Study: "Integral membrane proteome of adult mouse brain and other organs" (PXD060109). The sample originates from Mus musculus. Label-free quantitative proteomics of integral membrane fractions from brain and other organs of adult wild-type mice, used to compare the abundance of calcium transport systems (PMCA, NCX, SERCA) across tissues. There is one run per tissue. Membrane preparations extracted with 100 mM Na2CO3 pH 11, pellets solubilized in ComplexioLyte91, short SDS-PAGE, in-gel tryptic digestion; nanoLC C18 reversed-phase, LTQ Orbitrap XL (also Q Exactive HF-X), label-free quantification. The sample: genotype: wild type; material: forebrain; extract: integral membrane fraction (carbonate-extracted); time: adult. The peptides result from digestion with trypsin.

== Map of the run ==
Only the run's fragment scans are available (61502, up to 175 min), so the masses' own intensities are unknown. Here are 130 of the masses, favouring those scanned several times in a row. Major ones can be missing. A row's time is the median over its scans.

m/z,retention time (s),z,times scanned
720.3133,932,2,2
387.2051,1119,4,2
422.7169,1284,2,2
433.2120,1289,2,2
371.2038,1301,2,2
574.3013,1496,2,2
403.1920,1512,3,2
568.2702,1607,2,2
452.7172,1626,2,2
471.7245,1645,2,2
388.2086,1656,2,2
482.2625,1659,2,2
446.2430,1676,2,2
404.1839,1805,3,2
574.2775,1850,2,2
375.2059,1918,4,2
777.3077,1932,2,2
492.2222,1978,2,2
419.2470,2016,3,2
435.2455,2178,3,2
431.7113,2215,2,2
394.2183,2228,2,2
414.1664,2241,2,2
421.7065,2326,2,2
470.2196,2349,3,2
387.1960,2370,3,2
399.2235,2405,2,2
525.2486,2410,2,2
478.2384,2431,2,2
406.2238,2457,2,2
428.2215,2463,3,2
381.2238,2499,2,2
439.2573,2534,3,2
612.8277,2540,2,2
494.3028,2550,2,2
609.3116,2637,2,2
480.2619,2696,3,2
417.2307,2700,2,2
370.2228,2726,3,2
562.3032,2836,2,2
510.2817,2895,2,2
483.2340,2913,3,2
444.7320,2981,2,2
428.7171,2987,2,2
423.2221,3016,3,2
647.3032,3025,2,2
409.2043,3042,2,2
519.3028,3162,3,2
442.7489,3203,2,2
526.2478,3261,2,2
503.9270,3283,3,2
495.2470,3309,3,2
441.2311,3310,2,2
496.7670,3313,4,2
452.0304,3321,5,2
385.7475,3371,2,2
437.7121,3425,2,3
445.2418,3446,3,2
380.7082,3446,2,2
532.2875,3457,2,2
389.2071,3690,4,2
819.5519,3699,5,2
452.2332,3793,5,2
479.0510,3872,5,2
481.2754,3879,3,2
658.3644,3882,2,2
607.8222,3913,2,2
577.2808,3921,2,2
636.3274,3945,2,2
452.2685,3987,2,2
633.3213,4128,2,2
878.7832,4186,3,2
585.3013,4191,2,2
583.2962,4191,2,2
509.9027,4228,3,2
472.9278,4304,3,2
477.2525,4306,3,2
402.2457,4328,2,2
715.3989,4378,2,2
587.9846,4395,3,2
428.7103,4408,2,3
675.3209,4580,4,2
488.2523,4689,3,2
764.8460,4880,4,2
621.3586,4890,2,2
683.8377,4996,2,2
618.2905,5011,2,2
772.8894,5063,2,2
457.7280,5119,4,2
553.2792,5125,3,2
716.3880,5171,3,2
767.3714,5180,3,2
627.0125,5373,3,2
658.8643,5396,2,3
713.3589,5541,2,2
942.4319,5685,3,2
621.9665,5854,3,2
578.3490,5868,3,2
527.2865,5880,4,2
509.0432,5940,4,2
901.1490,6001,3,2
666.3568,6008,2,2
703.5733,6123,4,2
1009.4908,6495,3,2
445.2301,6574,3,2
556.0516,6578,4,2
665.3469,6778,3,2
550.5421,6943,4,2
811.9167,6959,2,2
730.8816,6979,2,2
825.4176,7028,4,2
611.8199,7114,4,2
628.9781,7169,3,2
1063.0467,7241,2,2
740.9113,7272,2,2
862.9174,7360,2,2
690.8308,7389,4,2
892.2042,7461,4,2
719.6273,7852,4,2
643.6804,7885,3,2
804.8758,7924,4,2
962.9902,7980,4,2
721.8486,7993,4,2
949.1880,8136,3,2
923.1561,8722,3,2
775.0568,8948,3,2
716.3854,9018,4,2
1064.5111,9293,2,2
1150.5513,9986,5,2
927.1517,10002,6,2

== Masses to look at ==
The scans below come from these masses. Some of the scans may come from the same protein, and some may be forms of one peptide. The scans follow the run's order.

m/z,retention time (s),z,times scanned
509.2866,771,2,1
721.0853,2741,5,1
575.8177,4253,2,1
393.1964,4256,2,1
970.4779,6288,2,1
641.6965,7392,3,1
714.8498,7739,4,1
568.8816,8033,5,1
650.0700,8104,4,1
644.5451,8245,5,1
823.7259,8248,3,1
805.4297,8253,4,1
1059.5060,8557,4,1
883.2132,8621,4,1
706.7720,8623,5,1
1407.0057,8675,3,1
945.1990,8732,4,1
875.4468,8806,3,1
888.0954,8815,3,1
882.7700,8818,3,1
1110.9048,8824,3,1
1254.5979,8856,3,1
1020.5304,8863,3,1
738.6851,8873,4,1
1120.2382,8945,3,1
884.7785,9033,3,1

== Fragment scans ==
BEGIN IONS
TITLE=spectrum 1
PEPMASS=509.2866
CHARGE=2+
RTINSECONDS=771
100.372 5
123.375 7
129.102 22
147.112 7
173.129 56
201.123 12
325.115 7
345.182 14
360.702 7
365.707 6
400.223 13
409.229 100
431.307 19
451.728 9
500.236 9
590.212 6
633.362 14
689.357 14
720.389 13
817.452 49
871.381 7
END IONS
Leading candidate: SLPSSDKRK [98%]
Source protein: Electrogenic sodium bicarbonate cotransporter 1 (Slc4a4, O88343)
Peak annotations:
  129.102 y1-18
  147.112 y1
  173.129 a2
  201.123 b2
  360.702 y6^2
  400.223 y7-18^2
  409.229 y7^2
  431.307 y3
  633.362 y5
  817.452 y7

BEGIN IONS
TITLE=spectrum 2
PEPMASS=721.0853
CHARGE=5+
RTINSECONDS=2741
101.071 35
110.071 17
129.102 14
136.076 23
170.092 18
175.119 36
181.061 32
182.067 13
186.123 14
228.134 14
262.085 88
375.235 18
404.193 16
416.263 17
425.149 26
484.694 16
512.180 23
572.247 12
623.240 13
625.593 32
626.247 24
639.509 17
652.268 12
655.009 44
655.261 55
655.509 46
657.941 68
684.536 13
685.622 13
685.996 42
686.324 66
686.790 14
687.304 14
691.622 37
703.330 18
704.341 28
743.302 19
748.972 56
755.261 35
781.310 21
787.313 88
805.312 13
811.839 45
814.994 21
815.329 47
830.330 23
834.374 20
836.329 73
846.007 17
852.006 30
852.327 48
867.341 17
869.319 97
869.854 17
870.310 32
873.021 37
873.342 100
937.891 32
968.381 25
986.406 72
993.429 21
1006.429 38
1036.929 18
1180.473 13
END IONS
Leading candidate: NM[Oxidation]YSGGENVQM[Oxidation]NGDTPHDGGHGGGGHGDC[Carbamidomethyl]EELQR [90%]
Source protein: Electrogenic sodium bicarbonate cotransporter 1 (Slc4a4, O88343)
Peak annotations:
  101.071 immonium Q
  110.071 immonium H
  136.076 immonium Y
  175.119 y1
  262.085 b2
  416.263 y3
  425.149 b3
  512.180 b4
  572.247 y9^2
  625.593 y18^3
  657.941 y19^3
  691.622 y20^3
  748.972 y22^3
  755.261 b7
  805.312 b8-64
  811.839 y16^2
  834.374 y6
  869.319 b8
  937.891 y18^2
  968.381 b9
  986.406 y19^2
  1006.429 y8
  1036.929 y20^2

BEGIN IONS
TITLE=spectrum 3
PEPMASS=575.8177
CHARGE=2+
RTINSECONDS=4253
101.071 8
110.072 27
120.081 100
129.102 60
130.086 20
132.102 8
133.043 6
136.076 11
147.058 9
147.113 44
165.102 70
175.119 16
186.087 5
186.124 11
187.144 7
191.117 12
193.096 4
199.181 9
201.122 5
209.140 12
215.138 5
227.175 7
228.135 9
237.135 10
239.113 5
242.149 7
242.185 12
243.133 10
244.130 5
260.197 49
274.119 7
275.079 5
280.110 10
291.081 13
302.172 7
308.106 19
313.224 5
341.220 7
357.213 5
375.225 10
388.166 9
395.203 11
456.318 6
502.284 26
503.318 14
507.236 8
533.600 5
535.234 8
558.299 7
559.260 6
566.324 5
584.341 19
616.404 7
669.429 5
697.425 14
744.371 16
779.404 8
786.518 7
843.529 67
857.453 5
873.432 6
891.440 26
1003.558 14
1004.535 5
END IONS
Leading candidate: FC[Carbamidomethyl]GGLIKDIK [99%]
Source protein: Electrogenic sodium bicarbonate cotransporter 1 (Slc4a4, O88343)
Peak annotations:
  120.081 immonium F
  129.102 y1-18
  130.086 y1-17
  133.043 immonium C(cam)
  147.113 y1
  199.181 LI-28 internal
  227.175 LI internal
  228.135 GGL internal
  242.185 y2-18
  244.130 KD internal
  260.197 y2
  275.079 C[Carbamidomethyl]GG internal
  280.110 a2
  308.106 b2
  341.220 GGLI internal
  357.213 y3-18
  375.225 y3
  388.166 C[Carbamidomethyl]GGL internal
  502.284 y9^2
  503.318 y4
  507.236 a5
  535.234 b5
  616.404 y5
  843.529 y8
  873.432 b8-18
  891.440 b8
  1003.558 y9

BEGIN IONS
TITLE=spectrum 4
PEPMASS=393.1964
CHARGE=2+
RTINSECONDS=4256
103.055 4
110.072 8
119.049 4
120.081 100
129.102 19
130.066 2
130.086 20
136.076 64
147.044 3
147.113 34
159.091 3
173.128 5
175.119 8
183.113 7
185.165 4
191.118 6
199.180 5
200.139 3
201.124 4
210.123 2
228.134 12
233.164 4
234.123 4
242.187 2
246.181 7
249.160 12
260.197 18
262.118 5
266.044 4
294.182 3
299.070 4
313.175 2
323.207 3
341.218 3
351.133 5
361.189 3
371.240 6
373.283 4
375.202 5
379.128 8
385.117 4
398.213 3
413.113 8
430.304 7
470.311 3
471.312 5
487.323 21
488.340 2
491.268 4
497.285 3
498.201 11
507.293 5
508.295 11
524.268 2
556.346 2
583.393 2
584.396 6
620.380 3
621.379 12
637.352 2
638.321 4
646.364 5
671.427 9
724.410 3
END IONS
Relative to scan 3, this peptide measures about 365.24 Da lighter. Recurring here: scan 3's y1 and y2. Moved by the same mass: scan 3's y9 to 638.321 (y6 here).
Leading candidate: FC[Trioxidation]GGLIK [90%]
Source protein: Electrogenic sodium bicarbonate cotransporter 1 (Slc4a4, O88343)
Peak annotations:
  120.081 immonium F
  129.102 y1-18
  130.086 y1-17
  147.113 y1
  228.134 GGL internal
  242.187 y2-18
  260.197 y2
  266.044 C[Trioxidation]GG internal
  299.070 b2
  341.218 GGLI internal
  373.283 y3
  379.128 C[Trioxidation]GGL internal
  385.117 a4
  413.113 b4
  430.304 y4
  487.323 y5
  638.321 y6

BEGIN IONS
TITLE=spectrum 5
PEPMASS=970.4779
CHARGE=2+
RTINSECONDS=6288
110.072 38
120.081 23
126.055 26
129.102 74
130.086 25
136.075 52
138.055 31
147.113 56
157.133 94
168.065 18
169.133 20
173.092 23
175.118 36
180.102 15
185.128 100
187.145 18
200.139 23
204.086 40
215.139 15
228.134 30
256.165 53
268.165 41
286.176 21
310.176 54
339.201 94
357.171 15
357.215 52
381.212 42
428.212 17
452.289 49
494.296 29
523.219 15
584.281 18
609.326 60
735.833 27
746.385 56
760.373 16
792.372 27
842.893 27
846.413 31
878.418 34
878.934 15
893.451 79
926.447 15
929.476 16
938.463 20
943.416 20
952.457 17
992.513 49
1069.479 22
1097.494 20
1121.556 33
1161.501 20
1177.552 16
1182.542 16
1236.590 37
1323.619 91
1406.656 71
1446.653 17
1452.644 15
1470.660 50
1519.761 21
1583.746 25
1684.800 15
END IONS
Leading candidate: AIATLM[Oxidation]SDEVFHDIAYK [99%]
Source protein: Electrogenic sodium bicarbonate cotransporter 1 (Slc4a4, O88343)
Peak annotations:
  110.072 immonium H
  120.081 immonium F
  129.102 y1-18
  130.086 y1-17
  136.075 immonium Y
  147.113 y1
  157.133 a2
  173.092 AT internal
  185.128 b2
  187.145 TL-28 internal
  215.139 TL internal
  256.165 b3
  268.165 IAT-18 internal
  286.176 IAT internal
  310.176 y2
  339.201 b4-18
  357.215 b4
  381.212 y3
  452.289 b5-18
  494.296 y4
  609.326 y5
  735.833 y12^2
  746.385 y6
  760.373 y13-64^2
  792.372 y13^2
  842.893 y14^2
  846.413 y15-64^2
  878.418 y15^2
  893.451 y7
  926.447 y16-17^2
  992.513 y8
  1121.556 y9
  1236.590 y10
  1323.619 y11
  1406.656 y12-64
  1446.653 b13
  1452.644 y12-18
  1470.660 y12
  1583.746 y13
  1684.800 y14

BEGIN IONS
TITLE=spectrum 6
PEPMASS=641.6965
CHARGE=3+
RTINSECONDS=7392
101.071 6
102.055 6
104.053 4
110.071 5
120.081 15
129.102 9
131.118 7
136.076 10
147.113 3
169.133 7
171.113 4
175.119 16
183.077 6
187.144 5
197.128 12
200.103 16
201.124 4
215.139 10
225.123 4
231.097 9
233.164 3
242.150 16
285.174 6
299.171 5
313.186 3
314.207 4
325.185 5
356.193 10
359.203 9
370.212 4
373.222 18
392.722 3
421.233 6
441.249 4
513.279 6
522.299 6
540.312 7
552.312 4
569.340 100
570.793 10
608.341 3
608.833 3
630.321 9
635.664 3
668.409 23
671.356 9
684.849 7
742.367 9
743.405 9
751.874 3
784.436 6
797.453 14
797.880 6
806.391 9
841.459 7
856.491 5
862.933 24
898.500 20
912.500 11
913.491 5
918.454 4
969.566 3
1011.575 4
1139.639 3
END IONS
Leading candidate: LQQAVMLGALTEVPVPTR [99%]
Source protein: Electrogenic sodium bicarbonate cotransporter 1 (Slc4a4, O88343)
Peak annotations:
  101.071 immonium Q
  102.055 immonium E
  104.053 immonium M
  169.133 VP-28 internal
  171.113 AV internal
  175.119 y1
  187.144 LT-28 internal
  197.128 VP internal
  200.103 QA internal
  215.139 LT internal
  225.123 b2-17
  231.097 TE internal
  242.150 b2
  285.174 y5^2
  299.171 QAV internal
  356.193 y3-17
  370.212 b3
  373.222 y3
  441.249 b4
  522.299 b5-18
  540.312 b5
  552.312 y5-17
  569.340 y5
  668.409 y6
  671.356 b6
  784.436 b7
  797.453 y7
  841.459 b8
  898.500 y8
  912.500 b9
  1011.575 y9
  1139.639 y11

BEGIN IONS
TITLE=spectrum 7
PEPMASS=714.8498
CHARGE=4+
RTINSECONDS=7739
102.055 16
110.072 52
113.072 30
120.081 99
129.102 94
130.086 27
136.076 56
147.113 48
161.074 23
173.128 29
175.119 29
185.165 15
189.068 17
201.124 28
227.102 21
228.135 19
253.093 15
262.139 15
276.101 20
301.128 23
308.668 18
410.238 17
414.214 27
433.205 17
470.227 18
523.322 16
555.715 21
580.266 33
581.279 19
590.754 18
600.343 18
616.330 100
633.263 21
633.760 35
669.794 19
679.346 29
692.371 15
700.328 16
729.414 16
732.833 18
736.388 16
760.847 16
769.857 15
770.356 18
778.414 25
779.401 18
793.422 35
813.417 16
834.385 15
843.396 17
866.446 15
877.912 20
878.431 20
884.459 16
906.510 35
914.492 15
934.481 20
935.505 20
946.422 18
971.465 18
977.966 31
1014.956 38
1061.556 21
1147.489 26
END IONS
Leading candidate: KGM[Oxidation]DYLFSQHDLSFLDDVIPEKDK [90%]
Source protein: Electrogenic sodium bicarbonate cotransporter 1 (Slc4a4, O88343)
Peak annotations:
  102.055 immonium E
  110.072 immonium H
  120.081 immonium F
  129.102 y1-18
  130.086 y1-17
  136.076 immonium Y
  147.113 y1
  262.139 y2
  308.668 y5^2
  470.227 PEKD internal
  616.330 y5
  669.794 b11^2
  729.414 y6
  760.847 b13-18^2
  769.857 b13^2
  770.356 b13^2 isotope
  834.385 b14-18^2
  1014.956 b17^2

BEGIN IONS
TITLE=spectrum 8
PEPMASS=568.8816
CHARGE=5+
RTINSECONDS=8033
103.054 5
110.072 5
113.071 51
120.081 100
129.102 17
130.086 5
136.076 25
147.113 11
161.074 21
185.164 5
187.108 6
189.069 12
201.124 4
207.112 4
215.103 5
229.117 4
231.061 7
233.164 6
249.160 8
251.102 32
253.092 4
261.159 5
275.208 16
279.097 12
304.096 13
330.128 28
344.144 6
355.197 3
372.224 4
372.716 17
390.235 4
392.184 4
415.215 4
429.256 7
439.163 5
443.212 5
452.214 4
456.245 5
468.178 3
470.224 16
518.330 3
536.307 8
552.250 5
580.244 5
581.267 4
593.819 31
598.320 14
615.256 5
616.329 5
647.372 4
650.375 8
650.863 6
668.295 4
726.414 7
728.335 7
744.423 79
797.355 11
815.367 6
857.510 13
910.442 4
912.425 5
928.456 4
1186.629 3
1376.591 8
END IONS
Leading candidate: GMDYLFSQHDLSFLDDVIPEKDKK [99%]
Source protein: Electrogenic sodium bicarbonate cotransporter 1 (Slc4a4, O88343)
Peak annotations:
  110.072 immonium H
  120.081 immonium F
  129.102 y1-18
  130.086 y1-17
  136.076 immonium Y
  147.113 y1
  161.074 a2
  187.108 y3-17^2
  189.069 b2
  201.124 LS internal
  215.103 DV internal
  229.117 DL internal
  231.061 DD internal
  233.164 LF-28 internal
  251.102 DY-28 internal
  253.092 HD internal
  261.159 LF internal
  275.208 y2
  279.097 DY internal
  304.096 b3
  330.128 DDV internal
  344.144 LDD internal
  355.197 PEK internal
  372.224 y3-18
  372.716 y6^2
  390.235 y3
  392.184 DYL internal
  429.256 y7^2
  443.212 LDDV internal
  470.224 PEKD internal
  518.330 y4
  536.307 y9^2
  552.250 a5
  580.244 b5
  593.819 y10^2
  598.320 PEKDK internal
  647.372 y5
  726.414 y6-18
  744.423 y6
  857.510 y7
  928.456 y23^3
  1186.629 y10
  1376.591 b12-18

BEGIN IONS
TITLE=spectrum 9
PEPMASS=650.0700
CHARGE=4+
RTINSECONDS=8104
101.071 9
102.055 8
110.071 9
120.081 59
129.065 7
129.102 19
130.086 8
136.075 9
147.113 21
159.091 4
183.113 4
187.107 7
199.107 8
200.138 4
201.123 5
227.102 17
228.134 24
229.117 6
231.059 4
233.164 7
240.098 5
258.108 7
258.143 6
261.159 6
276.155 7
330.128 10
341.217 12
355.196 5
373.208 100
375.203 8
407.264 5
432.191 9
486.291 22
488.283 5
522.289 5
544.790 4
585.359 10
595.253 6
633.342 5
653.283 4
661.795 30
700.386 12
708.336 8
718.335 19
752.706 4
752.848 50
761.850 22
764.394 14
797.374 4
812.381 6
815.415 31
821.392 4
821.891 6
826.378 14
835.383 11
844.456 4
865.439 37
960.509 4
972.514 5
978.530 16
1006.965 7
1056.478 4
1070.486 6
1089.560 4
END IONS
Leading candidate: KGMDYLFSQHDLSFLDDVIPEK [99%]
Source protein: Electrogenic sodium bicarbonate cotransporter 1 (Slc4a4, O88343)
Peak annotations:
  101.071 immonium Q
  102.055 immonium E
  110.071 immonium H
  120.081 immonium F
  129.102 y1-18
  130.086 y1-17
  136.075 immonium Y
  147.113 y1
  183.113 LS-18 internal
  187.107 y3^2
  199.107 PE-28 internal
  201.123 LS internal
  227.102 PE internal
  229.117 DL internal
  231.059 DD internal
  233.164 LF-28 internal
  258.143 y2-18
  261.159 LF internal
  276.155 y2
  330.128 DDV internal
  355.196 y3-18
  373.208 y3
  432.191 b4
  486.291 y4
  585.359 y5
  595.253 b5
  653.283 b11-17^2
  661.795 b11^2
  700.386 y6
  708.336 b6
  718.335 b12^2
  752.848 b13-18^2
  761.850 b13^2
  764.394 y13^2
  815.415 y7
  826.378 b14-18^2
  835.383 b14^2
  1056.478 b18^2
  1070.486 b9

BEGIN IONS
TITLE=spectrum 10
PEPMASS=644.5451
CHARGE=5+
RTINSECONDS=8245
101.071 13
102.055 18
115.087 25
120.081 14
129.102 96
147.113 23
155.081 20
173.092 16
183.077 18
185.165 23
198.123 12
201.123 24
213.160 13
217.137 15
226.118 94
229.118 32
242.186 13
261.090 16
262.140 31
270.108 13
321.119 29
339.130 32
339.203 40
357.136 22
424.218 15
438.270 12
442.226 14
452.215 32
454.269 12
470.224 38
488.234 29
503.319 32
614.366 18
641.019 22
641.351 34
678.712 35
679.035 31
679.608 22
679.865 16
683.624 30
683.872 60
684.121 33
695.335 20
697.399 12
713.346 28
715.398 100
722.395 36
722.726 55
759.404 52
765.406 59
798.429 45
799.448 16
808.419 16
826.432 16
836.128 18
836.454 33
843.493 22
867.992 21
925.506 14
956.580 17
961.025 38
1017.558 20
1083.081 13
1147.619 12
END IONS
Leading candidate: EASSLPQLVEMIADHQIETGLLKPDLKDK [99%]
Source protein: Electrogenic sodium bicarbonate cotransporter 1 (Slc4a4, O88343)
Peak annotations:
  101.071 immonium Q
  102.055 a1
  129.102 y1-18
  147.113 y1
  173.092 a2
  183.077 b2-18
  185.165 LV-28 internal
  198.123 PQ-28 internal
  201.123 SL internal
  213.160 LV internal
  226.118 PQ internal
  229.118 VE internal
  242.186 LK internal
  261.090 EM internal
  262.140 y2
  270.108 b3-18
  339.203 LPQ internal
  357.136 b4-18
  438.270 PQLV internal
  454.269 LKPD internal
  470.224 b5-18
  488.234 b5
  503.319 y4
  614.366 y11^2
  641.019 y17^3
  641.351 y17^3 isotope
  678.712 y18^3
  695.335 b7-18
  713.346 b7
  715.398 y6
  722.395 y19^3
  722.726 y19^3 isotope
  765.406 y20^3
  798.429 y21^3
  808.419 b8-18
  826.432 b8
  836.128 y22^3
  843.493 y7
  867.992 y15^2
  925.506 b9
  956.580 y8
  961.025 y17^2
  1017.558 y18^2
  1083.081 y19^2
  1147.619 y20^2

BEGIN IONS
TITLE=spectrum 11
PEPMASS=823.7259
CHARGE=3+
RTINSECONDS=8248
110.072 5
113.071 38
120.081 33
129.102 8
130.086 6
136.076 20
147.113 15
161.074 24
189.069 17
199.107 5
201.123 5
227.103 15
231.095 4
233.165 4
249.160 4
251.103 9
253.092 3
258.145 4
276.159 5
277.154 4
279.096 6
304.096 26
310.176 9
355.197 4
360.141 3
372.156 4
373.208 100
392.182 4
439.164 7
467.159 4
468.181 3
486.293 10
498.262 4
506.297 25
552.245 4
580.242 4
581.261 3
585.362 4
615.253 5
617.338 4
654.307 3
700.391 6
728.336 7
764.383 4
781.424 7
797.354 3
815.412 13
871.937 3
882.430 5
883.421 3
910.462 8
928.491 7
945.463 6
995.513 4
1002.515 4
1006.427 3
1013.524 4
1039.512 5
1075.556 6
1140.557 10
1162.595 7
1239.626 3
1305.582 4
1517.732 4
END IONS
Compared with scan 9, the neutral mass is about 128.10 Da lighter. Recurring here: scan 9's y1, y2, y3, y4, y5, y6, y7 and y13^2. Moved by the same mass: that scan's b4 to 304.096 (b3 here), b5 to 467.159 (b4 here), b6 to 580.242 (b5 here).
Leading candidate: GMDYLFSQHDLSFLDDVIPEK [99%]
Source protein: Electrogenic sodium bicarbonate cotransporter 1 (Slc4a4, O88343)
Peak annotations:
  110.072 immonium H
  120.081 immonium F
  129.102 y1-18
  130.086 y1-17
  136.076 immonium Y
  147.113 y1
  161.074 a2
  189.069 b2
  199.107 PE-28 internal
  201.123 LS internal
  227.103 PE internal
  249.160 YL-28 internal
  251.103 DY-28 internal
  253.092 HD internal
  258.145 y2-18
  276.159 y2
  277.154 YL internal
  279.096 DY internal
  304.096 b3
  355.197 y3-18
  373.208 y3
  392.182 DYL internal
  439.164 a4
  467.159 b4
  468.181 SQHD internal
  486.293 y4
  552.245 a5
  580.242 b5
  585.362 y5
  700.391 y6
  764.383 y13^2
  815.412 y7
  871.937 y15^2
  928.491 y8
  945.463 y16^2
  1075.556 y9
  1162.595 y10

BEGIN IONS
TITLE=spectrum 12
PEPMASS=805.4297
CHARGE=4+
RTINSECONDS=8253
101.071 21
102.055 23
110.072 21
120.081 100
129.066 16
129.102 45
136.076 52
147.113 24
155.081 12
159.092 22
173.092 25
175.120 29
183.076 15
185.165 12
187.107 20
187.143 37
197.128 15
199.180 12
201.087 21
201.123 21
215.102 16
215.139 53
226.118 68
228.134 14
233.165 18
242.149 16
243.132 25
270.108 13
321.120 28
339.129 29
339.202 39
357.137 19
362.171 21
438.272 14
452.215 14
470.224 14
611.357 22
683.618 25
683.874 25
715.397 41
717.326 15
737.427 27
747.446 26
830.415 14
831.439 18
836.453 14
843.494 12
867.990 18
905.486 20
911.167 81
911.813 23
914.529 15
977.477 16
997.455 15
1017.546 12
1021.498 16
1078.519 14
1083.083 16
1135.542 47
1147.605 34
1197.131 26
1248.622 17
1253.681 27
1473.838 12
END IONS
Same neutral mass as scan 10, at another charge and at about the same time. Shared peaks include that scan's y1, y6, y7, y15^2, y19^2 and y20^2.
Leading candidate: EASSLPQLVEMIADHQIETGLLKPDLKDK [90%]
Source protein: Electrogenic sodium bicarbonate cotransporter 1 (Slc4a4, O88343)
Peak annotations:
  101.071 immonium Q
  102.055 a1
  110.072 immonium H
  129.102 y1-18
  147.113 y1
  173.092 a2
  183.076 b2-18
  187.107 y3-17^2
  201.087 b2
  270.108 b3-18
  339.202 LPQ internal
  357.137 b4-18
  438.272 PQLV internal
  470.224 b5-18
  715.397 y6
  843.494 y7
  867.990 y15^2
  911.167 y24^3
  1083.083 y19^2
  1147.605 y20^2
  1197.131 y21^2
  1253.681 y22^2

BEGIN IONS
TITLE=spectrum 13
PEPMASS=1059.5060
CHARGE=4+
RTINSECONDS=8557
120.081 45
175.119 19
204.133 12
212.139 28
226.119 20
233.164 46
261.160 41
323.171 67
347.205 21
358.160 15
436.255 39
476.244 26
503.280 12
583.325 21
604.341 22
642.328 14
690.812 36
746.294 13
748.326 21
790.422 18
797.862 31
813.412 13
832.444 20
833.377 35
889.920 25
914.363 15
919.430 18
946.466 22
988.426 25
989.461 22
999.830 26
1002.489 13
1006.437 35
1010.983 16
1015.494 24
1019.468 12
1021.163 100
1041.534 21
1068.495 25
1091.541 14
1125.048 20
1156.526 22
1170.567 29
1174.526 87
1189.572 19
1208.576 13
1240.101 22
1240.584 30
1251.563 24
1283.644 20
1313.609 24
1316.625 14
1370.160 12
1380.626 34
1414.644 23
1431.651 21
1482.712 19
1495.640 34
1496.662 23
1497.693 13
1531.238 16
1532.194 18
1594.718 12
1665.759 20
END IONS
Leading candidate: FILGEEDDSPAPPQLFTELDELLAVDGQEM[Oxidation]EWKETAR [99%]
Source protein: Electrogenic sodium bicarbonate cotransporter 1 (Slc4a4, O88343)
Peak annotations:
  120.081 immonium F
  175.119 y1
  226.119 PQ internal
  233.164 a2
  261.160 b2
  323.171 PPQ internal
  347.205 y3
  358.160 ELD internal
  436.255 PPQL internal
  476.244 y4
  583.325 PPQLF internal
  604.341 y5
  690.812 y11^2
  748.326 y12^2
  790.422 y6
  797.862 y13^2
  833.377 y14^2
  889.920 y15^2
  946.466 y16^2
  988.426 b9-18
  1002.489 y17-17^2
  1006.437 b9
  1010.983 y17^2
  1021.163 y26^3
  1068.495 y18^2
  1125.048 y19^2
  1156.526 b11-18
  1174.526 b11
  1189.572 y20^2
  1240.101 y21^2
  1313.609 y22^2
  1316.625 y11-64
  1370.160 y23^2
  1380.626 y11
  1431.651 y12-64
  1482.712 y25^2
  1495.640 y12
  1496.662 b14
  1531.238 y26^2
  1594.718 y13
  1665.759 y14
Probably co-isolated: SEEM[Oxidation]TLAQLFLQSEAAYC[Carbamidomethyl]C[Carbamidomethyl]VSELGELGK (3+, m/z 1060.49): y2 204.133, y5 503.280, y8 832.444, b9 1019.468, y10 1091.541, y11 1251.563

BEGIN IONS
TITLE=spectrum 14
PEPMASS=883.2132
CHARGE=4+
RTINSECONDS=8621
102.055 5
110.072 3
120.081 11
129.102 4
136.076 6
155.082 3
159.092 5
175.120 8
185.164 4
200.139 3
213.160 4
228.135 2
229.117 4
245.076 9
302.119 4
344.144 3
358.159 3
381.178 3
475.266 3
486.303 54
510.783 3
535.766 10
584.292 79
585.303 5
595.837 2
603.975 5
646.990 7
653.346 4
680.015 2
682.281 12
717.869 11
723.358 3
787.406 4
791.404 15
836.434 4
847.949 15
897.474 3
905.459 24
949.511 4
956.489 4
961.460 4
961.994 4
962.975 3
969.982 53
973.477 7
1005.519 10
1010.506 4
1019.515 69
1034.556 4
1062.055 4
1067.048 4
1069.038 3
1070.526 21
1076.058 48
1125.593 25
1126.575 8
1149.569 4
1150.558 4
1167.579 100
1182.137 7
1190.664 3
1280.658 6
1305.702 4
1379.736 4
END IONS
Leading candidate: AKDRHDLIAGIDEFLDEVIVLPPGEWDPTIR [99%]
Source protein: Electrogenic sodium bicarbonate cotransporter 1 (Slc4a4, O88343)
Peak annotations:
  102.055 immonium E
  110.072 immonium H
  120.081 immonium F
  155.082 PG internal
  159.092 immonium W
  175.120 y1
  185.164 VI-28 internal
  200.139 b2
  213.160 VI internal
  229.117 DL internal
  245.076 DE internal
  344.144 DEV internal
  358.159 IDE internal
  381.178 PPGE internal
  475.266 b8^2
  486.303 y4
  510.783 b9^2
  535.766 y9^2
  584.292 y10^2
  595.837 b11^2
  603.975 b16^3
  646.990 b17^3
  653.346 b12^2
  680.015 b18^3
  682.281 PPGEWD internal
  717.869 b13^2
  723.358 b6
  787.406 y6
  791.404 b14^2
  836.434 b7
  847.949 b15^2
  905.459 b16^2
  949.511 b8
  961.460 b17-17^2
  969.982 b17^2
  973.477 y8
  1010.506 b18-18^2
  1019.515 b18^2
  1067.048 b19-18^2
  1070.526 y9
  1076.058 b19^2
  1125.593 b20^2
  1149.569 y10-18
  1150.558 y10-17
  1167.579 y10
  1182.137 b21^2
  1190.664 b11
  1280.658 y11
  1305.702 b12
  1379.736 y12

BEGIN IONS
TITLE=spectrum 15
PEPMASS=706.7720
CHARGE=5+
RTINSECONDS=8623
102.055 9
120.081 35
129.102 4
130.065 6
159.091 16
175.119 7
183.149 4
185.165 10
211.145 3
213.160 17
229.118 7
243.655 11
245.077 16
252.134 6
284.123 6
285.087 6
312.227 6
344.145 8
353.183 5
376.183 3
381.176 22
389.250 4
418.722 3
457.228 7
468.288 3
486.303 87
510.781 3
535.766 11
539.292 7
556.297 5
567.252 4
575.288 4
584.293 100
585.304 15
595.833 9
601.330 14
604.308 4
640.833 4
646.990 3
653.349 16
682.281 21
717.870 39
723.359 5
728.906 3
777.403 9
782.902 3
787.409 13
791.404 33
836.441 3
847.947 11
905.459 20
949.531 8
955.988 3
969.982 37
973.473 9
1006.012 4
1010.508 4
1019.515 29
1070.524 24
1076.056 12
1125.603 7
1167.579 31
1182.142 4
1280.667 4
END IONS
The same neutral mass as scan 14, in a different charge state and at about the same time. Shared peaks include that scan's y4, y6, y8, y9, y9^2, y10, y10^2 and y11.
Leading candidate: AKDRHDLIAGIDEFLDEVIVLPPGEWDPTIR [99%]
Source protein: Electrogenic sodium bicarbonate cotransporter 1 (Slc4a4, O88343)
Peak annotations:
  102.055 immonium E
  120.081 immonium F
  159.091 immonium W
  175.119 y1
  183.149 LP-28 internal
  185.165 VI-28 internal
  211.145 LP internal
  213.160 VI internal
  229.118 DL internal
  243.655 y4^2
  245.077 DE internal
  252.134 PPG internal
  284.123 PGE internal
  312.227 VIV internal
  344.145 DEV internal
  381.176 PPGE internal
  389.250 y3
  418.722 b7^2
  457.228 LDEV internal
  468.288 y4-18
  486.303 y4
  510.781 b9^2
  535.766 y9^2
  539.292 b10^2
  567.252 PPGEW internal
  575.288 y10-18^2
  584.293 y10^2
  595.833 b11^2
  601.330 y5
  640.833 y11^2
  646.990 b17^3
  653.349 b12^2
  682.281 PPGEWD internal
  717.870 b13^2
  723.359 b6
  787.409 y6
  791.404 b14^2
  836.441 b7
  847.947 b15^2
  905.459 b16^2
  969.982 b17^2
  973.473 y8
  1010.508 b18-18^2
  1019.515 b18^2
  1070.524 y9
  1076.056 b19^2
  1167.579 y10
  1182.142 b21^2
  1280.667 y11

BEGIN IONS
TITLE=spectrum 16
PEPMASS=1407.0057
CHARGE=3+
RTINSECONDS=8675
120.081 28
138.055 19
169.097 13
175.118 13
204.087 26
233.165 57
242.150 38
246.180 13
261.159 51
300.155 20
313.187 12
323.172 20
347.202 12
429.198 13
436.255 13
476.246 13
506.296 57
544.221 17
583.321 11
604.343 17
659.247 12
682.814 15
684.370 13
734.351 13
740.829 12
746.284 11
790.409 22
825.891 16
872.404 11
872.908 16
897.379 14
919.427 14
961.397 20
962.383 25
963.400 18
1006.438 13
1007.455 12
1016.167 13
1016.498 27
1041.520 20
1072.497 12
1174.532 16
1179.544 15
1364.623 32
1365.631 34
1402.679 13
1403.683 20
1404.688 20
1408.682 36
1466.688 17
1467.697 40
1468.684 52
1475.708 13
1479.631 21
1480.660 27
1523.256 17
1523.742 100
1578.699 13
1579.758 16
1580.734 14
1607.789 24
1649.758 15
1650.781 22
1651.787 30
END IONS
Relative to scan 13, this peptide measures about 16.00 Da lighter. The peaks in common include scan 13's b2, b9, b11, y1, y3, y4, y5 and y6. Shifted by that mass, divided by the ion's charge: scan 13's y11 to 1364.623, y11^2 to 682.814, y12 to 1479.631, y13 to 1578.699, y14 to 1649.758.
Leading candidate: FILGEEDDSPAPPQLFTELDELLAVDGQEMEWKETAR [90%]
Source protein: Electrogenic sodium bicarbonate cotransporter 1 (Slc4a4, O88343)
Peak annotations:
  120.081 immonium F
  175.118 y1
  233.165 a2
  261.159 b2
  300.155 LGE internal
  323.172 PPQ internal
  347.202 y3
  429.198 LGEE internal
  436.255 PPQL internal
  476.246 y4
  583.321 PPQLF internal
  604.343 y5
  682.814 y11^2
  684.370 PPQLFT internal
  790.409 y6
  872.908 y15-18^2
  1006.438 b9
  1174.532 b11
  1179.544 y9
  1364.623 y11
  1365.631 y11 isotope
  1479.631 y12
  1523.256 y26^2
  1578.699 y13
  1649.758 y14
  1650.781 y29^2

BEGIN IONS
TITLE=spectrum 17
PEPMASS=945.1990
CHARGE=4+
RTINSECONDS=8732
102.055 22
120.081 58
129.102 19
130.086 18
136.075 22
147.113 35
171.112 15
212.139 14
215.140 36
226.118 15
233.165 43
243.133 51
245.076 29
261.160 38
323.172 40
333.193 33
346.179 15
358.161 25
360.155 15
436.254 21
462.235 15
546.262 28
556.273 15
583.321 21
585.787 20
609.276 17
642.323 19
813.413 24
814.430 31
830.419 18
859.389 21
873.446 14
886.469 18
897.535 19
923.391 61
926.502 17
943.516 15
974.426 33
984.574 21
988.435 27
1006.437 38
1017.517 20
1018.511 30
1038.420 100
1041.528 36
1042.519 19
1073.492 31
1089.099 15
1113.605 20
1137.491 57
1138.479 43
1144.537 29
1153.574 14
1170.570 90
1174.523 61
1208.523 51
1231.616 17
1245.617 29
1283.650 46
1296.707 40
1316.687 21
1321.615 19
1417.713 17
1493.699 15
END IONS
Against scan 13, the neutral mass is about 457.23 Da lighter. Recurring here: that scan's b2, b9 and b11. Moved by the same mass: that scan's y5 to 147.113 (y1 here), y6 to 333.193 (y2 here), y11 to 923.391 (y7 here), y12 to 1038.420 (y8 here), y13 to 1137.491 (y9 here).
Leading candidate: FILGEEDDSPAPPQLFTELDELLAVDGQEM[Oxidation]EWK [90%]
Source protein: Electrogenic sodium bicarbonate cotransporter 1 (Slc4a4, O88343)
Peak annotations:
  102.055 immonium E
  120.081 immonium F
  129.102 y1-18
  130.086 y1-17
  147.113 y1
  233.165 a2
  261.160 b2
  323.172 PPQ internal
  333.193 y2
  358.161 ELD internal
  436.254 PPQL internal
  462.235 y3
  583.321 PPQLF internal
  609.276 y4
  859.389 y7-64
  923.391 y7
  974.426 y8-64
  988.435 b9-18
  1006.437 b9
  1038.420 y8
  1073.492 y9-64
  1137.491 y9
  1174.523 b11
  1208.523 y10
  1321.615 y11

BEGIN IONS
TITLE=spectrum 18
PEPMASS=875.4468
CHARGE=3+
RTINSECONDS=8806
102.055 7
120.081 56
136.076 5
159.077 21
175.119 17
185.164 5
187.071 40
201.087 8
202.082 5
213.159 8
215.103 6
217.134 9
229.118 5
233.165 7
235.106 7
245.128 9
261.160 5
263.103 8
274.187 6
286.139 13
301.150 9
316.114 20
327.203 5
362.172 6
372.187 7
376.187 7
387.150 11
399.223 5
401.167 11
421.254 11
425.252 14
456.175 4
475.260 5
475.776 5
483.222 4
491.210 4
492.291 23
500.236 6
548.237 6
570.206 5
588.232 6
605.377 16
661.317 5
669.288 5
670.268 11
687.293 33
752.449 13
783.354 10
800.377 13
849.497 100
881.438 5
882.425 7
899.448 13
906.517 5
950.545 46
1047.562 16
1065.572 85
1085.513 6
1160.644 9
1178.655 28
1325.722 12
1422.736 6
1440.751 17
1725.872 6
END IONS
Leading candidate: DAEASNVLVGEVDFLDTPFIAFVR [99%]
Source protein: Electrogenic sodium bicarbonate cotransporter 1 (Slc4a4, O88343)
Peak annotations:
  102.055 immonium E
  120.081 immonium F
  159.077 a2
  175.119 y1
  185.164 VL-28 internal
  187.071 b2
  201.087 AE internal
  202.082 SN internal
  213.159 VL internal
  215.103 VD internal
  217.134 PF-28 internal
  229.118 EV internal
  233.165 FL-28 internal
  235.106 DF-28 internal
  245.128 PF internal
  261.160 FL internal
  263.103 DF internal
  274.187 y2
  286.139 VGE internal
  301.150 SNV internal
  316.114 b3
  327.203 NVL internal
  362.172 VDF internal
  372.187 ASNV internal
  376.187 DFL internal
  387.150 b4
  399.223 LVGE internal
  401.167 GEVD internal
  421.254 y3
  425.252 y7^2
  456.175 b5-18
  475.776 y8^2
  491.210 EVDF internal
  492.291 y4
  605.377 y5
  669.288 b7-18
  670.268 b7-17
  687.293 b7
  752.449 y6
  783.354 b8-17
  800.377 b8
  849.497 y7
  881.438 b9-18
  882.425 b9-17
  899.448 b9
  950.545 y8
  1047.562 y9-18
  1065.572 y9
  1085.513 b11
  1160.644 y10-18
  1178.655 y10
  1325.722 y11
  1422.736 y12-18
  1440.751 y12
  1725.872 y15

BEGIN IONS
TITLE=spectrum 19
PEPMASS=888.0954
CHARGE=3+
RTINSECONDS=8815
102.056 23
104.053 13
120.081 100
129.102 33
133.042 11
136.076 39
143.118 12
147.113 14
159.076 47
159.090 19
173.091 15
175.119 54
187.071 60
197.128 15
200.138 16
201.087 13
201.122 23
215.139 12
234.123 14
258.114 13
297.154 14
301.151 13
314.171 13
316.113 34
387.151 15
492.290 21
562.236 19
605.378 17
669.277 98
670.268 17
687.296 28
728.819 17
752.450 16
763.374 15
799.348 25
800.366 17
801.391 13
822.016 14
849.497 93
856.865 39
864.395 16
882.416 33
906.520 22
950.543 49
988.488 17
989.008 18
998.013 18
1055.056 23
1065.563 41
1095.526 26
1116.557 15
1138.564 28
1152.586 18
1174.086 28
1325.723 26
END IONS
Compared with scan 18, the neutral mass is about 37.95 Da heavier. The peaks in common include scan 18's y1, y4, y5, y6, y7, y8, y9 and y11.
Leading candidate: DAEASNVLVGEVDFLDTPFIAFVR plus a calcium ion in place of two protons (+37.947 Da), site not determined [90%]
Source protein: Electrogenic sodium bicarbonate cotransporter 1 (Slc4a4, O88343)
Peak annotations:
  102.056 immonium E
  120.081 immonium F
  159.076 a2
  173.091 AE-28 internal
  175.119 y1
  187.071 b2
  201.087 AE internal
  301.151 SNV internal
  316.113 b3
  387.151 b4
  492.290 y4
  605.378 y5
  669.277 b7-18
  670.268 b7-17
  687.296 b7
  752.450 y6
  800.366 b8
  849.497 y7
  882.416 y15^2
  950.543 y8
  988.488 y17^2
  1065.563 y9
  1138.564 y20^2
  1174.086 y21^2
  1325.723 y11

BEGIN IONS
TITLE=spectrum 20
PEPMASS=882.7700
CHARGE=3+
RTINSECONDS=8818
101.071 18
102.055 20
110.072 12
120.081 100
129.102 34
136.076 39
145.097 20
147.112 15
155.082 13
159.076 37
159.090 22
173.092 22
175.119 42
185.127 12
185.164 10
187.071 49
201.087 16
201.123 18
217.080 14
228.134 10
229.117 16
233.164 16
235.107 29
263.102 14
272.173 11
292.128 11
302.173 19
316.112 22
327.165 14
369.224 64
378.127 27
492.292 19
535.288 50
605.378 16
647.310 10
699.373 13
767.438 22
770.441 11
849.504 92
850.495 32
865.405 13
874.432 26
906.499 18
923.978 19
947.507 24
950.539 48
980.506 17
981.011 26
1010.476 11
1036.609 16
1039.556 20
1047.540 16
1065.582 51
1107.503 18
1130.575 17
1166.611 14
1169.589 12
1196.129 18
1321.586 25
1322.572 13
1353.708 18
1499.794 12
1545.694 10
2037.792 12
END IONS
Against scan 18, this peptide measures about 21.97 Da heavier. Shared peaks include that scan's b2, b3, y1, y4, y5, y7, y8 and y9. Shifted by that mass: that scan's b11 to 1107.503.
Leading candidate: DAEASNVLVGEVDFLDTPFIAFVR, carrying a sodium ion in place of a proton (+21.982 Da) at an undetermined site [90%]
Source protein: Electrogenic sodium bicarbonate cotransporter 1 (Slc4a4, O88343)
Peak annotations:
  102.055 immonium E
  120.081 immonium F
  159.076 a2
  175.119 y1
  187.071 b2
  316.112 b3
  492.292 y4
  605.378 y5
  849.504 y7
  874.432 y15^2
  923.978 y16^2
  950.539 y8
  980.506 y17^2
  981.011 y17^2 isotope
  1065.582 y9
  1107.503 b11
  1130.575 y20^2
  1321.586 b13

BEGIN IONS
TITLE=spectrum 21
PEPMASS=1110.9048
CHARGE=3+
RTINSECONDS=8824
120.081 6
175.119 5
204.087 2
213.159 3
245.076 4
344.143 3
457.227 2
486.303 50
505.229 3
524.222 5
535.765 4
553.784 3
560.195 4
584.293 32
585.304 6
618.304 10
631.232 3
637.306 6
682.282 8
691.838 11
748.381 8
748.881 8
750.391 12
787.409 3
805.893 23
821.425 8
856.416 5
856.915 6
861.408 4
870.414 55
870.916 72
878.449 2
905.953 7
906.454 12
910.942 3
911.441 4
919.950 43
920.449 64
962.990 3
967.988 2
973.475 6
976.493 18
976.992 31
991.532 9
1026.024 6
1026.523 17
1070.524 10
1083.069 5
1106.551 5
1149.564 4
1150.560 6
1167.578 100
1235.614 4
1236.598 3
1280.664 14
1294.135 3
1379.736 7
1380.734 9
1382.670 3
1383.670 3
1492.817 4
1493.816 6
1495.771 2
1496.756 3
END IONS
Compared with scan 15, this peptide measures about 199.13 Da lighter. Recurring here: scan 15's y4, y6, y8, y9, y9^2, y10, y10^2 and y11. Shifted by that mass, divided by the ion's charge: that scan's b6 to 524.222 (b4 here), b7 to 637.306 (b5 here), b12^2 to 553.784 (b10^2 here), b13^2 to 618.304 (b11^2 here), b14^2 to 691.838 (b12^2 here).
Leading candidate: DRHDLIAGIDEFLDEVIVLPPGEWDPTIR [99%]
Source protein: Electrogenic sodium bicarbonate cotransporter 1 (Slc4a4, O88343)
Peak annotations:
  120.081 immonium F
  175.119 y1
  213.159 VI internal
  245.076 DE internal
  344.143 DEV internal
  457.227 LDEV internal
  486.303 y4
  505.229 IDEF internal
  524.222 b4
  535.765 y9^2
  553.784 b10^2
  584.293 y10^2
  618.304 b11^2
  637.306 b5
  682.282 PPGEWD internal
  691.838 b12^2
  748.381 b13^2
  748.881 b13^2 isotope
  750.391 b6
  787.409 y6
  805.893 b14^2
  821.425 b7
  870.414 b15^2
  870.916 b15^2 isotope
  878.449 b8
  910.942 b16-18^2
  911.441 b16-17^2
  919.950 b16^2
  920.449 b16^2 isotope
  973.475 y8
  976.493 b17^2
  976.992 b17^2 isotope
  991.532 b9
  1026.024 b18^2
  1070.524 y9
  1106.551 b10
  1149.564 y10-18
  1150.560 y10-17
  1167.578 y10
  1280.664 y11
  1379.736 y12
  1380.734 y12 isotope
  1382.670 b12
  1383.670 b12 isotope
  1492.817 y13
  1493.816 y13 isotope

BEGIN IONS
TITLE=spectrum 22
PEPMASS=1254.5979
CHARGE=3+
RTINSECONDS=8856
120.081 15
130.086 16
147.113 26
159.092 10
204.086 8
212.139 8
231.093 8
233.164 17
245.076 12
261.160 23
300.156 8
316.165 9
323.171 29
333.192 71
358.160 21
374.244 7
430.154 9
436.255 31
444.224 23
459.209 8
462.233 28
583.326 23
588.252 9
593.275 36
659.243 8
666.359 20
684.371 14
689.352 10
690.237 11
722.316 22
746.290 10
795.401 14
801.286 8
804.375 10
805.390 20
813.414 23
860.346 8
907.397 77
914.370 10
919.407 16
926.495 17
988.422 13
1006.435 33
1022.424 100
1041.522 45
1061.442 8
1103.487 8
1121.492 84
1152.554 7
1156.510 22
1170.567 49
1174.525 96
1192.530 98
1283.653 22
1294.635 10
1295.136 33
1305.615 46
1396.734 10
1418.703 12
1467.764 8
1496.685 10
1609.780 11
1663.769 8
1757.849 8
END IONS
Relative to scan 17, the neutral mass is about 16.00 Da lighter. Recurring here: that scan's b2, b9, b11, y1, y2 and y3. Shifted by that mass: that scan's y4 to 593.275, y7 to 907.397, y8 to 1022.424, y9 to 1121.492, y10 to 1192.530.
Leading candidate: FILGEEDDSPAPPQLFTELDELLAVDGQEMEWK [99%]
Source protein: Electrogenic sodium bicarbonate cotransporter 1 (Slc4a4, O88343)
Peak annotations:
  120.081 immonium F
  130.086 y1-17
  147.113 y1
  159.092 immonium W
  233.164 a2
  245.076 ED internal
  261.160 b2
  300.156 LGE internal
  316.165 y2-17
  323.171 PPQ internal
  333.192 y2
  358.160 ELD internal
  374.244 b3
  430.154 DGQE internal
  436.255 PPQL internal
  444.224 y3-18
  459.209 TELD internal
  462.233 y3
  583.326 PPQLF internal
  588.252 y10-17^2
  593.275 y4
  684.371 PPQLFT internal
  689.352 b6
  722.316 y5
  804.375 b7
  907.397 y7
  919.407 b8
  988.422 b9-18
  1006.435 b9
  1022.424 y8
  1103.487 b10
  1121.492 y9
  1156.510 b11-18
  1174.525 b11
  1192.530 y10
  1294.635 y22^2
  1305.615 y11
  1418.703 y12
  1496.685 b14
  1609.780 b15
  1757.849 y15-18

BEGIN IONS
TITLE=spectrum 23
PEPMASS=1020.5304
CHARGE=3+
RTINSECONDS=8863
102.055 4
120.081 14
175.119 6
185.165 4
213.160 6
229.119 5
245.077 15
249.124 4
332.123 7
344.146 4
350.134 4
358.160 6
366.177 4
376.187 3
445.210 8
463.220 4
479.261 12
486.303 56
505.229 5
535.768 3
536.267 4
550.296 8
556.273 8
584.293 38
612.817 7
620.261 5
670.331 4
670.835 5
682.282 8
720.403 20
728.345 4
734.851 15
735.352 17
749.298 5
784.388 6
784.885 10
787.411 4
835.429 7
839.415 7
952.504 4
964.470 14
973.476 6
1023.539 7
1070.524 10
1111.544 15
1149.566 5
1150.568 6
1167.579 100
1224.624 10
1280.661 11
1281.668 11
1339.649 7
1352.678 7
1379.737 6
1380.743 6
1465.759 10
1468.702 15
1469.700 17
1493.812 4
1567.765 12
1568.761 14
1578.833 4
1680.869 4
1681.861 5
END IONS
Compared with scan 21, the neutral mass is about 271.12 Da lighter. The peaks in common include that scan's y6, y8, y9, y9^2, y10, y10^2, y11 and y12. Shifted by that mass: scan 21's b5 to 366.177 (b3 here), b6 to 479.261 (b4 here), b7 to 550.296 (b5 here), b9 to 720.403 (b7 here), b10 to 835.429 (b8 here).
Leading candidate: HDLIAGIDEFLDEVIVLPPGEWDPTIR [99%]
Source protein: Electrogenic sodium bicarbonate cotransporter 1 (Slc4a4, O88343)
Peak annotations:
  102.055 immonium E
  120.081 immonium F
  175.119 y1
  185.165 VI-28 internal
  213.160 VI internal
  229.119 DL internal
  245.077 DE internal
  344.146 DEV internal
  358.160 IDE internal
  366.177 b3
  376.187 FLD internal
  479.261 b4
  486.303 y4
  505.229 IDEF internal
  535.768 y9^2
  536.267 y9^2 isotope
  550.296 b5
  556.273 b10^2
  584.293 y10^2
  612.817 b11^2
  670.331 b12^2
  670.835 b12^2 isotope
  682.282 PPGEWD internal
  720.403 b7
  734.851 b13^2
  735.352 b13^2 isotope
  784.388 b14^2
  784.885 b14^2 isotope
  787.411 y6
  835.429 b8
  964.470 b9
  973.476 y8
  1070.524 y9
  1111.544 b10
  1149.566 y10-18
  1150.568 y10-18 isotope
  1167.579 y10
  1224.624 b11
  1280.661 y11
  1281.668 y11 isotope
  1339.649 b12
  1379.737 y12
  1380.743 y12 isotope
  1468.702 b13
  1469.700 b13 isotope
  1567.765 b14
  1568.761 b14 isotope
  1680.869 b15
  1681.861 b15 isotope
Probably co-isolated: DFSLILDDVAITELSFSR (2+, m/z 1021.03): b3 350.134, b4 463.220, y8 952.504, y13 1465.759, y14 1578.833

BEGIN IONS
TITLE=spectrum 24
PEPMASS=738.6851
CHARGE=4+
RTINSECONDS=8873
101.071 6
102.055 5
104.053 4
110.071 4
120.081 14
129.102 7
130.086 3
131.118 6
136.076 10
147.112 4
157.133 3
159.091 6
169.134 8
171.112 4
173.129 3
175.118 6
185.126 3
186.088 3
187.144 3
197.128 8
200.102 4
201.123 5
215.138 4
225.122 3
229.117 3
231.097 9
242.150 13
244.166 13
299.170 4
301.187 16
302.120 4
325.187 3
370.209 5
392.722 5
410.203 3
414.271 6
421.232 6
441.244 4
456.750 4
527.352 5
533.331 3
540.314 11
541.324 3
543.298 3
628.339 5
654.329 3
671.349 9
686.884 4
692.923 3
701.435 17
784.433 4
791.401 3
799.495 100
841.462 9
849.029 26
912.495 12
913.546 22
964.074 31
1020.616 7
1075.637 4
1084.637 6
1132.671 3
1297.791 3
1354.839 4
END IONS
Against scan 6, the neutral mass is about 1028.64 Da heavier. The peaks in common include that scan's b2, b3, b4, b5, b6, b7, b8 and b9. Shifted by that mass, divided by the ion's charge: scan 6's y5^2 to 799.495 (y14^2 here).
Leading candidate: LQQAVMLGALTEVPVPTRFLFILLGPK [99%]
Source protein: Electrogenic sodium bicarbonate cotransporter 1 (Slc4a4, O88343)
Peak annotations:
  101.071 immonium Q
  102.055 immonium E
  104.053 immonium M
  120.081 immonium F
  129.102 y1-18
  130.086 y1-17
  147.112 y1
  157.133 AL-28 internal
  169.134 VP-28 internal
  171.112 AV internal
  185.126 AL internal
  187.144 LT-28 internal
  197.128 VP internal
  200.102 QA internal
  201.123 EV-28 internal
  215.138 LT internal
  225.122 b2-17
  229.117 EV internal
  231.097 TE internal
  242.150 b2
  244.166 y2
  299.170 QAV internal
  301.187 y3
  370.209 b3
  414.271 y4
  441.244 b4
  527.352 y5
  533.331 y14^3
  540.314 b5
  654.329 b6-17
  671.349 b6
  692.923 y12-17^2
  701.435 y12^2
  784.433 b7
  799.495 y14^2
  841.462 b8
  849.029 y15^2
  912.495 b9
  913.546 y16^2
  964.074 y17^2
  1020.616 y18^2
  1075.637 y20-18^2
  1084.637 y20^2
  1132.671 y21-17^2

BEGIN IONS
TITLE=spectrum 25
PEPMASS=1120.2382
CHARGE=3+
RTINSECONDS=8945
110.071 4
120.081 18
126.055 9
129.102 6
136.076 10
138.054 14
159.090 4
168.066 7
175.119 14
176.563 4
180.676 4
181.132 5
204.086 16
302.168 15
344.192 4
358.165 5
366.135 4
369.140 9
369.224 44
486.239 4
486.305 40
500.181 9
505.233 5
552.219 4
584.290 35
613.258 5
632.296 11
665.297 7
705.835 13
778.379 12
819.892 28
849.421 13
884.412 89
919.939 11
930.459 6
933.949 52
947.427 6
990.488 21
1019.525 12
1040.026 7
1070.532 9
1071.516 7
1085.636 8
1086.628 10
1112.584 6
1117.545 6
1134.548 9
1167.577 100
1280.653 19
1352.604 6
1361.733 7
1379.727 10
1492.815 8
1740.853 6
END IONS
Against scan 21, this peptide measures about 28.00 Da heavier. Shared peaks include that scan's y1, y4, y9, y10, y10^2, y11, y12 and y13. Moved by the same mass: scan 21's b4 to 552.219, b5 to 665.297, b6 to 778.379, b7 to 849.421, b9 to 1019.525.
Leading candidate: [Formyl]-DRHDLIAGIDEFLDEVIVLPPGEWDPTIR [70%]
Source protein: Electrogenic sodium bicarbonate cotransporter 1 (Slc4a4, O88343), if the peptide is right
Peak annotations:
  110.071 immonium H
  120.081 immonium F
  159.090 immonium W
  175.119 y1
  486.305 y4
  552.219 b4
  584.290 y10^2
  632.296 b11^2
  665.297 b5
  705.835 b12^2
  778.379 b6
  819.892 b14^2
  849.421 b7
  884.412 b15^2
  933.949 b16^2
  990.488 b17^2
  1019.525 b9
  1040.026 b18^2
  1070.532 y9
  1117.545 b10-17
  1134.548 b10
  1167.577 y10
  1280.653 y11
  1361.733 y12-18
  1379.727 y12
  1492.815 y13

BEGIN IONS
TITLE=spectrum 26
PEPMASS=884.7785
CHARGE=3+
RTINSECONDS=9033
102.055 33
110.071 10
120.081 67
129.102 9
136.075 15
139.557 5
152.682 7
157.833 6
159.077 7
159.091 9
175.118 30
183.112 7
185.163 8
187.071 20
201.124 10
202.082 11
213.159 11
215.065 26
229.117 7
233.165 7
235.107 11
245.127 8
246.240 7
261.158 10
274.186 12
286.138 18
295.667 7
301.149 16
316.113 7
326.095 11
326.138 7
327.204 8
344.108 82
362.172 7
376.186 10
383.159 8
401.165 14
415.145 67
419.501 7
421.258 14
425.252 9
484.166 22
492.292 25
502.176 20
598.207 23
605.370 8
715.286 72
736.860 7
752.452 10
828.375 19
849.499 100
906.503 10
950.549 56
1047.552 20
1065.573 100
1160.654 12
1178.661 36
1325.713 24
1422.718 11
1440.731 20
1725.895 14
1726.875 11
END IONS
Against scan 18, the neutral mass is about 28.00 Da heavier. Recurring here: that scan's y7, y7^2, y8, y9, y10, y11, y12 and y15. Moved by the same mass: scan 18's b2 to 215.065, b3 to 344.108, b4 to 415.145, b7 to 715.286, b8 to 828.375.
Leading candidate: [Formyl]-DAEASNVLVGEVDFLDTPFIAFVR [90%]
Source protein: Electrogenic sodium bicarbonate cotransporter 1 (Slc4a4, O88343)
Peak annotations:
  102.055 immonium E
  120.081 immonium F
  159.077 AS internal
  175.118 y1
  185.163 VL-28 internal
  187.071 a2
  201.124 EV-28 internal
  202.082 SN internal
  213.159 VL internal
  215.065 b2
  229.117 EV internal
  233.165 FL-28 internal
  245.127 PF internal
  261.158 FL internal
  274.186 y2
  286.138 VGE internal
  301.149 SNV internal
  316.113 a3
  326.095 b3-18
  327.204 NVL internal
  344.108 b3
  362.172 VDF internal
  376.186 DFL internal
  401.165 GEVD internal
  415.145 b4
  421.258 y3
  425.252 y7^2
  484.166 b5-18
  492.292 y4
  502.176 b5
  598.207 b6-18
  605.370 y5
  715.286 b7
  752.452 y6
  828.375 b8
  849.499 y7
  950.549 y8
  1047.552 y9-18
  1065.573 y9
  1160.654 y10-18
  1178.661 y10
  1325.713 y11
  1422.718 y12-18
  1440.731 y12
  1725.895 y15

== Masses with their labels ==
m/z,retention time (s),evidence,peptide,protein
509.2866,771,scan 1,SLPSSDKRK,Slc4a4
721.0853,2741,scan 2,NM[Oxidation]YSGGENVQM[Oxidation]NGDTPHDGGHGGGGHGDC[Carbamidomethyl]EELQR,Slc4a4
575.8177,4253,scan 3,FC[Carbamidomethyl]GGLIKDIK,Slc4a4
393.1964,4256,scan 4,FC[Trioxidation]GGLIK,Slc4a4
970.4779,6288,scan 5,AIATLM[Oxidation]SDEVFHDIAYK,Slc4a4
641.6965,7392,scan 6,LQQAVMLGALTEVPVPTR,Slc4a4
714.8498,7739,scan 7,KGM[Oxidation]DYLFSQHDLSFLDDVIPEKDK,Slc4a4
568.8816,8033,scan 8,GMDYLFSQHDLSFLDDVIPEKDKK,Slc4a4
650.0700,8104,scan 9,KGMDYLFSQHDLSFLDDVIPEK,Slc4a4
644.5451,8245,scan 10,EASSLPQLVEMIADHQIETGLLKPDLKDK,Slc4a4
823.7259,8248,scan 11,GMDYLFSQHDLSFLDDVIPEK,Slc4a4
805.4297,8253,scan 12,EASSLPQLVEMIADHQIETGLLKPDLKDK,Slc4a4
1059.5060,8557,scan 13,FILGEEDDSPAPPQLFTELDELLAVDGQEM[Oxidation]EWKETAR,Slc4a4
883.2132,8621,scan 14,AKDRHDLIAGIDEFLDEVIVLPPGEWDPTIR,Slc4a4
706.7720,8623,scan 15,AKDRHDLIAGIDEFLDEVIVLPPGEWDPTIR,Slc4a4
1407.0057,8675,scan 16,FILGEEDDSPAPPQLFTELDELLAVDGQEMEWKETAR,Slc4a4
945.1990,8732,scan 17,FILGEEDDSPAPPQLFTELDELLAVDGQEM[Oxidation]EWK,Slc4a4
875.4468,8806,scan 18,DAEASNVLVGEVDFLDTPFIAFVR,Slc4a4
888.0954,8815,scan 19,"DAEASNVLVGEVDFLDTPFIAFVR plus a calcium ion in place of two protons (+37.947 Da), site not determined",Slc4a4
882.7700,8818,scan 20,DAEASNVLVGEVDFLDTPFIAFVR with a sodium ion in place of a proton (+21.982 Da) (unlocalised),Slc4a4
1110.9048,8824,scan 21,DRHDLIAGIDEFLDEVIVLPPGEWDPTIR,Slc4a4
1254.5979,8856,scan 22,FILGEEDDSPAPPQLFTELDELLAVDGQEMEWK,Slc4a4
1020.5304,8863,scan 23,HDLIAGIDEFLDEVIVLPPGEWDPTIR,Slc4a4
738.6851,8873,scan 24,LQQAVMLGALTEVPVPTRFLFILLGPK,Slc4a4
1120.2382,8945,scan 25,[Formyl]-DRHDLIAGIDEFLDEVIVLPPGEWDPTIR (uncertain),"Slc4a4, if the peptide is right"
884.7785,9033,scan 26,[Formyl]-DAEASNVLVGEVDFLDTPFIAFVR,Slc4a4

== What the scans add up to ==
- Scans 1, 2, 3, 4, 5, 6, 7, 8, 9, 10, 11, 12, 13, 14, 15, 16, 17, 18, 19, 20, 21, 22, 23, 24 and 26: 18 peptides of Electrogenic sodium bicarbonate cotransporter 1 (Slc4a4, O88343). These scans cover residues 94-130, 175-203, 281-331, 343-390, 396-438, 442-451 and 988-1012 of its 1079 residues. Scan 25 may belong here too.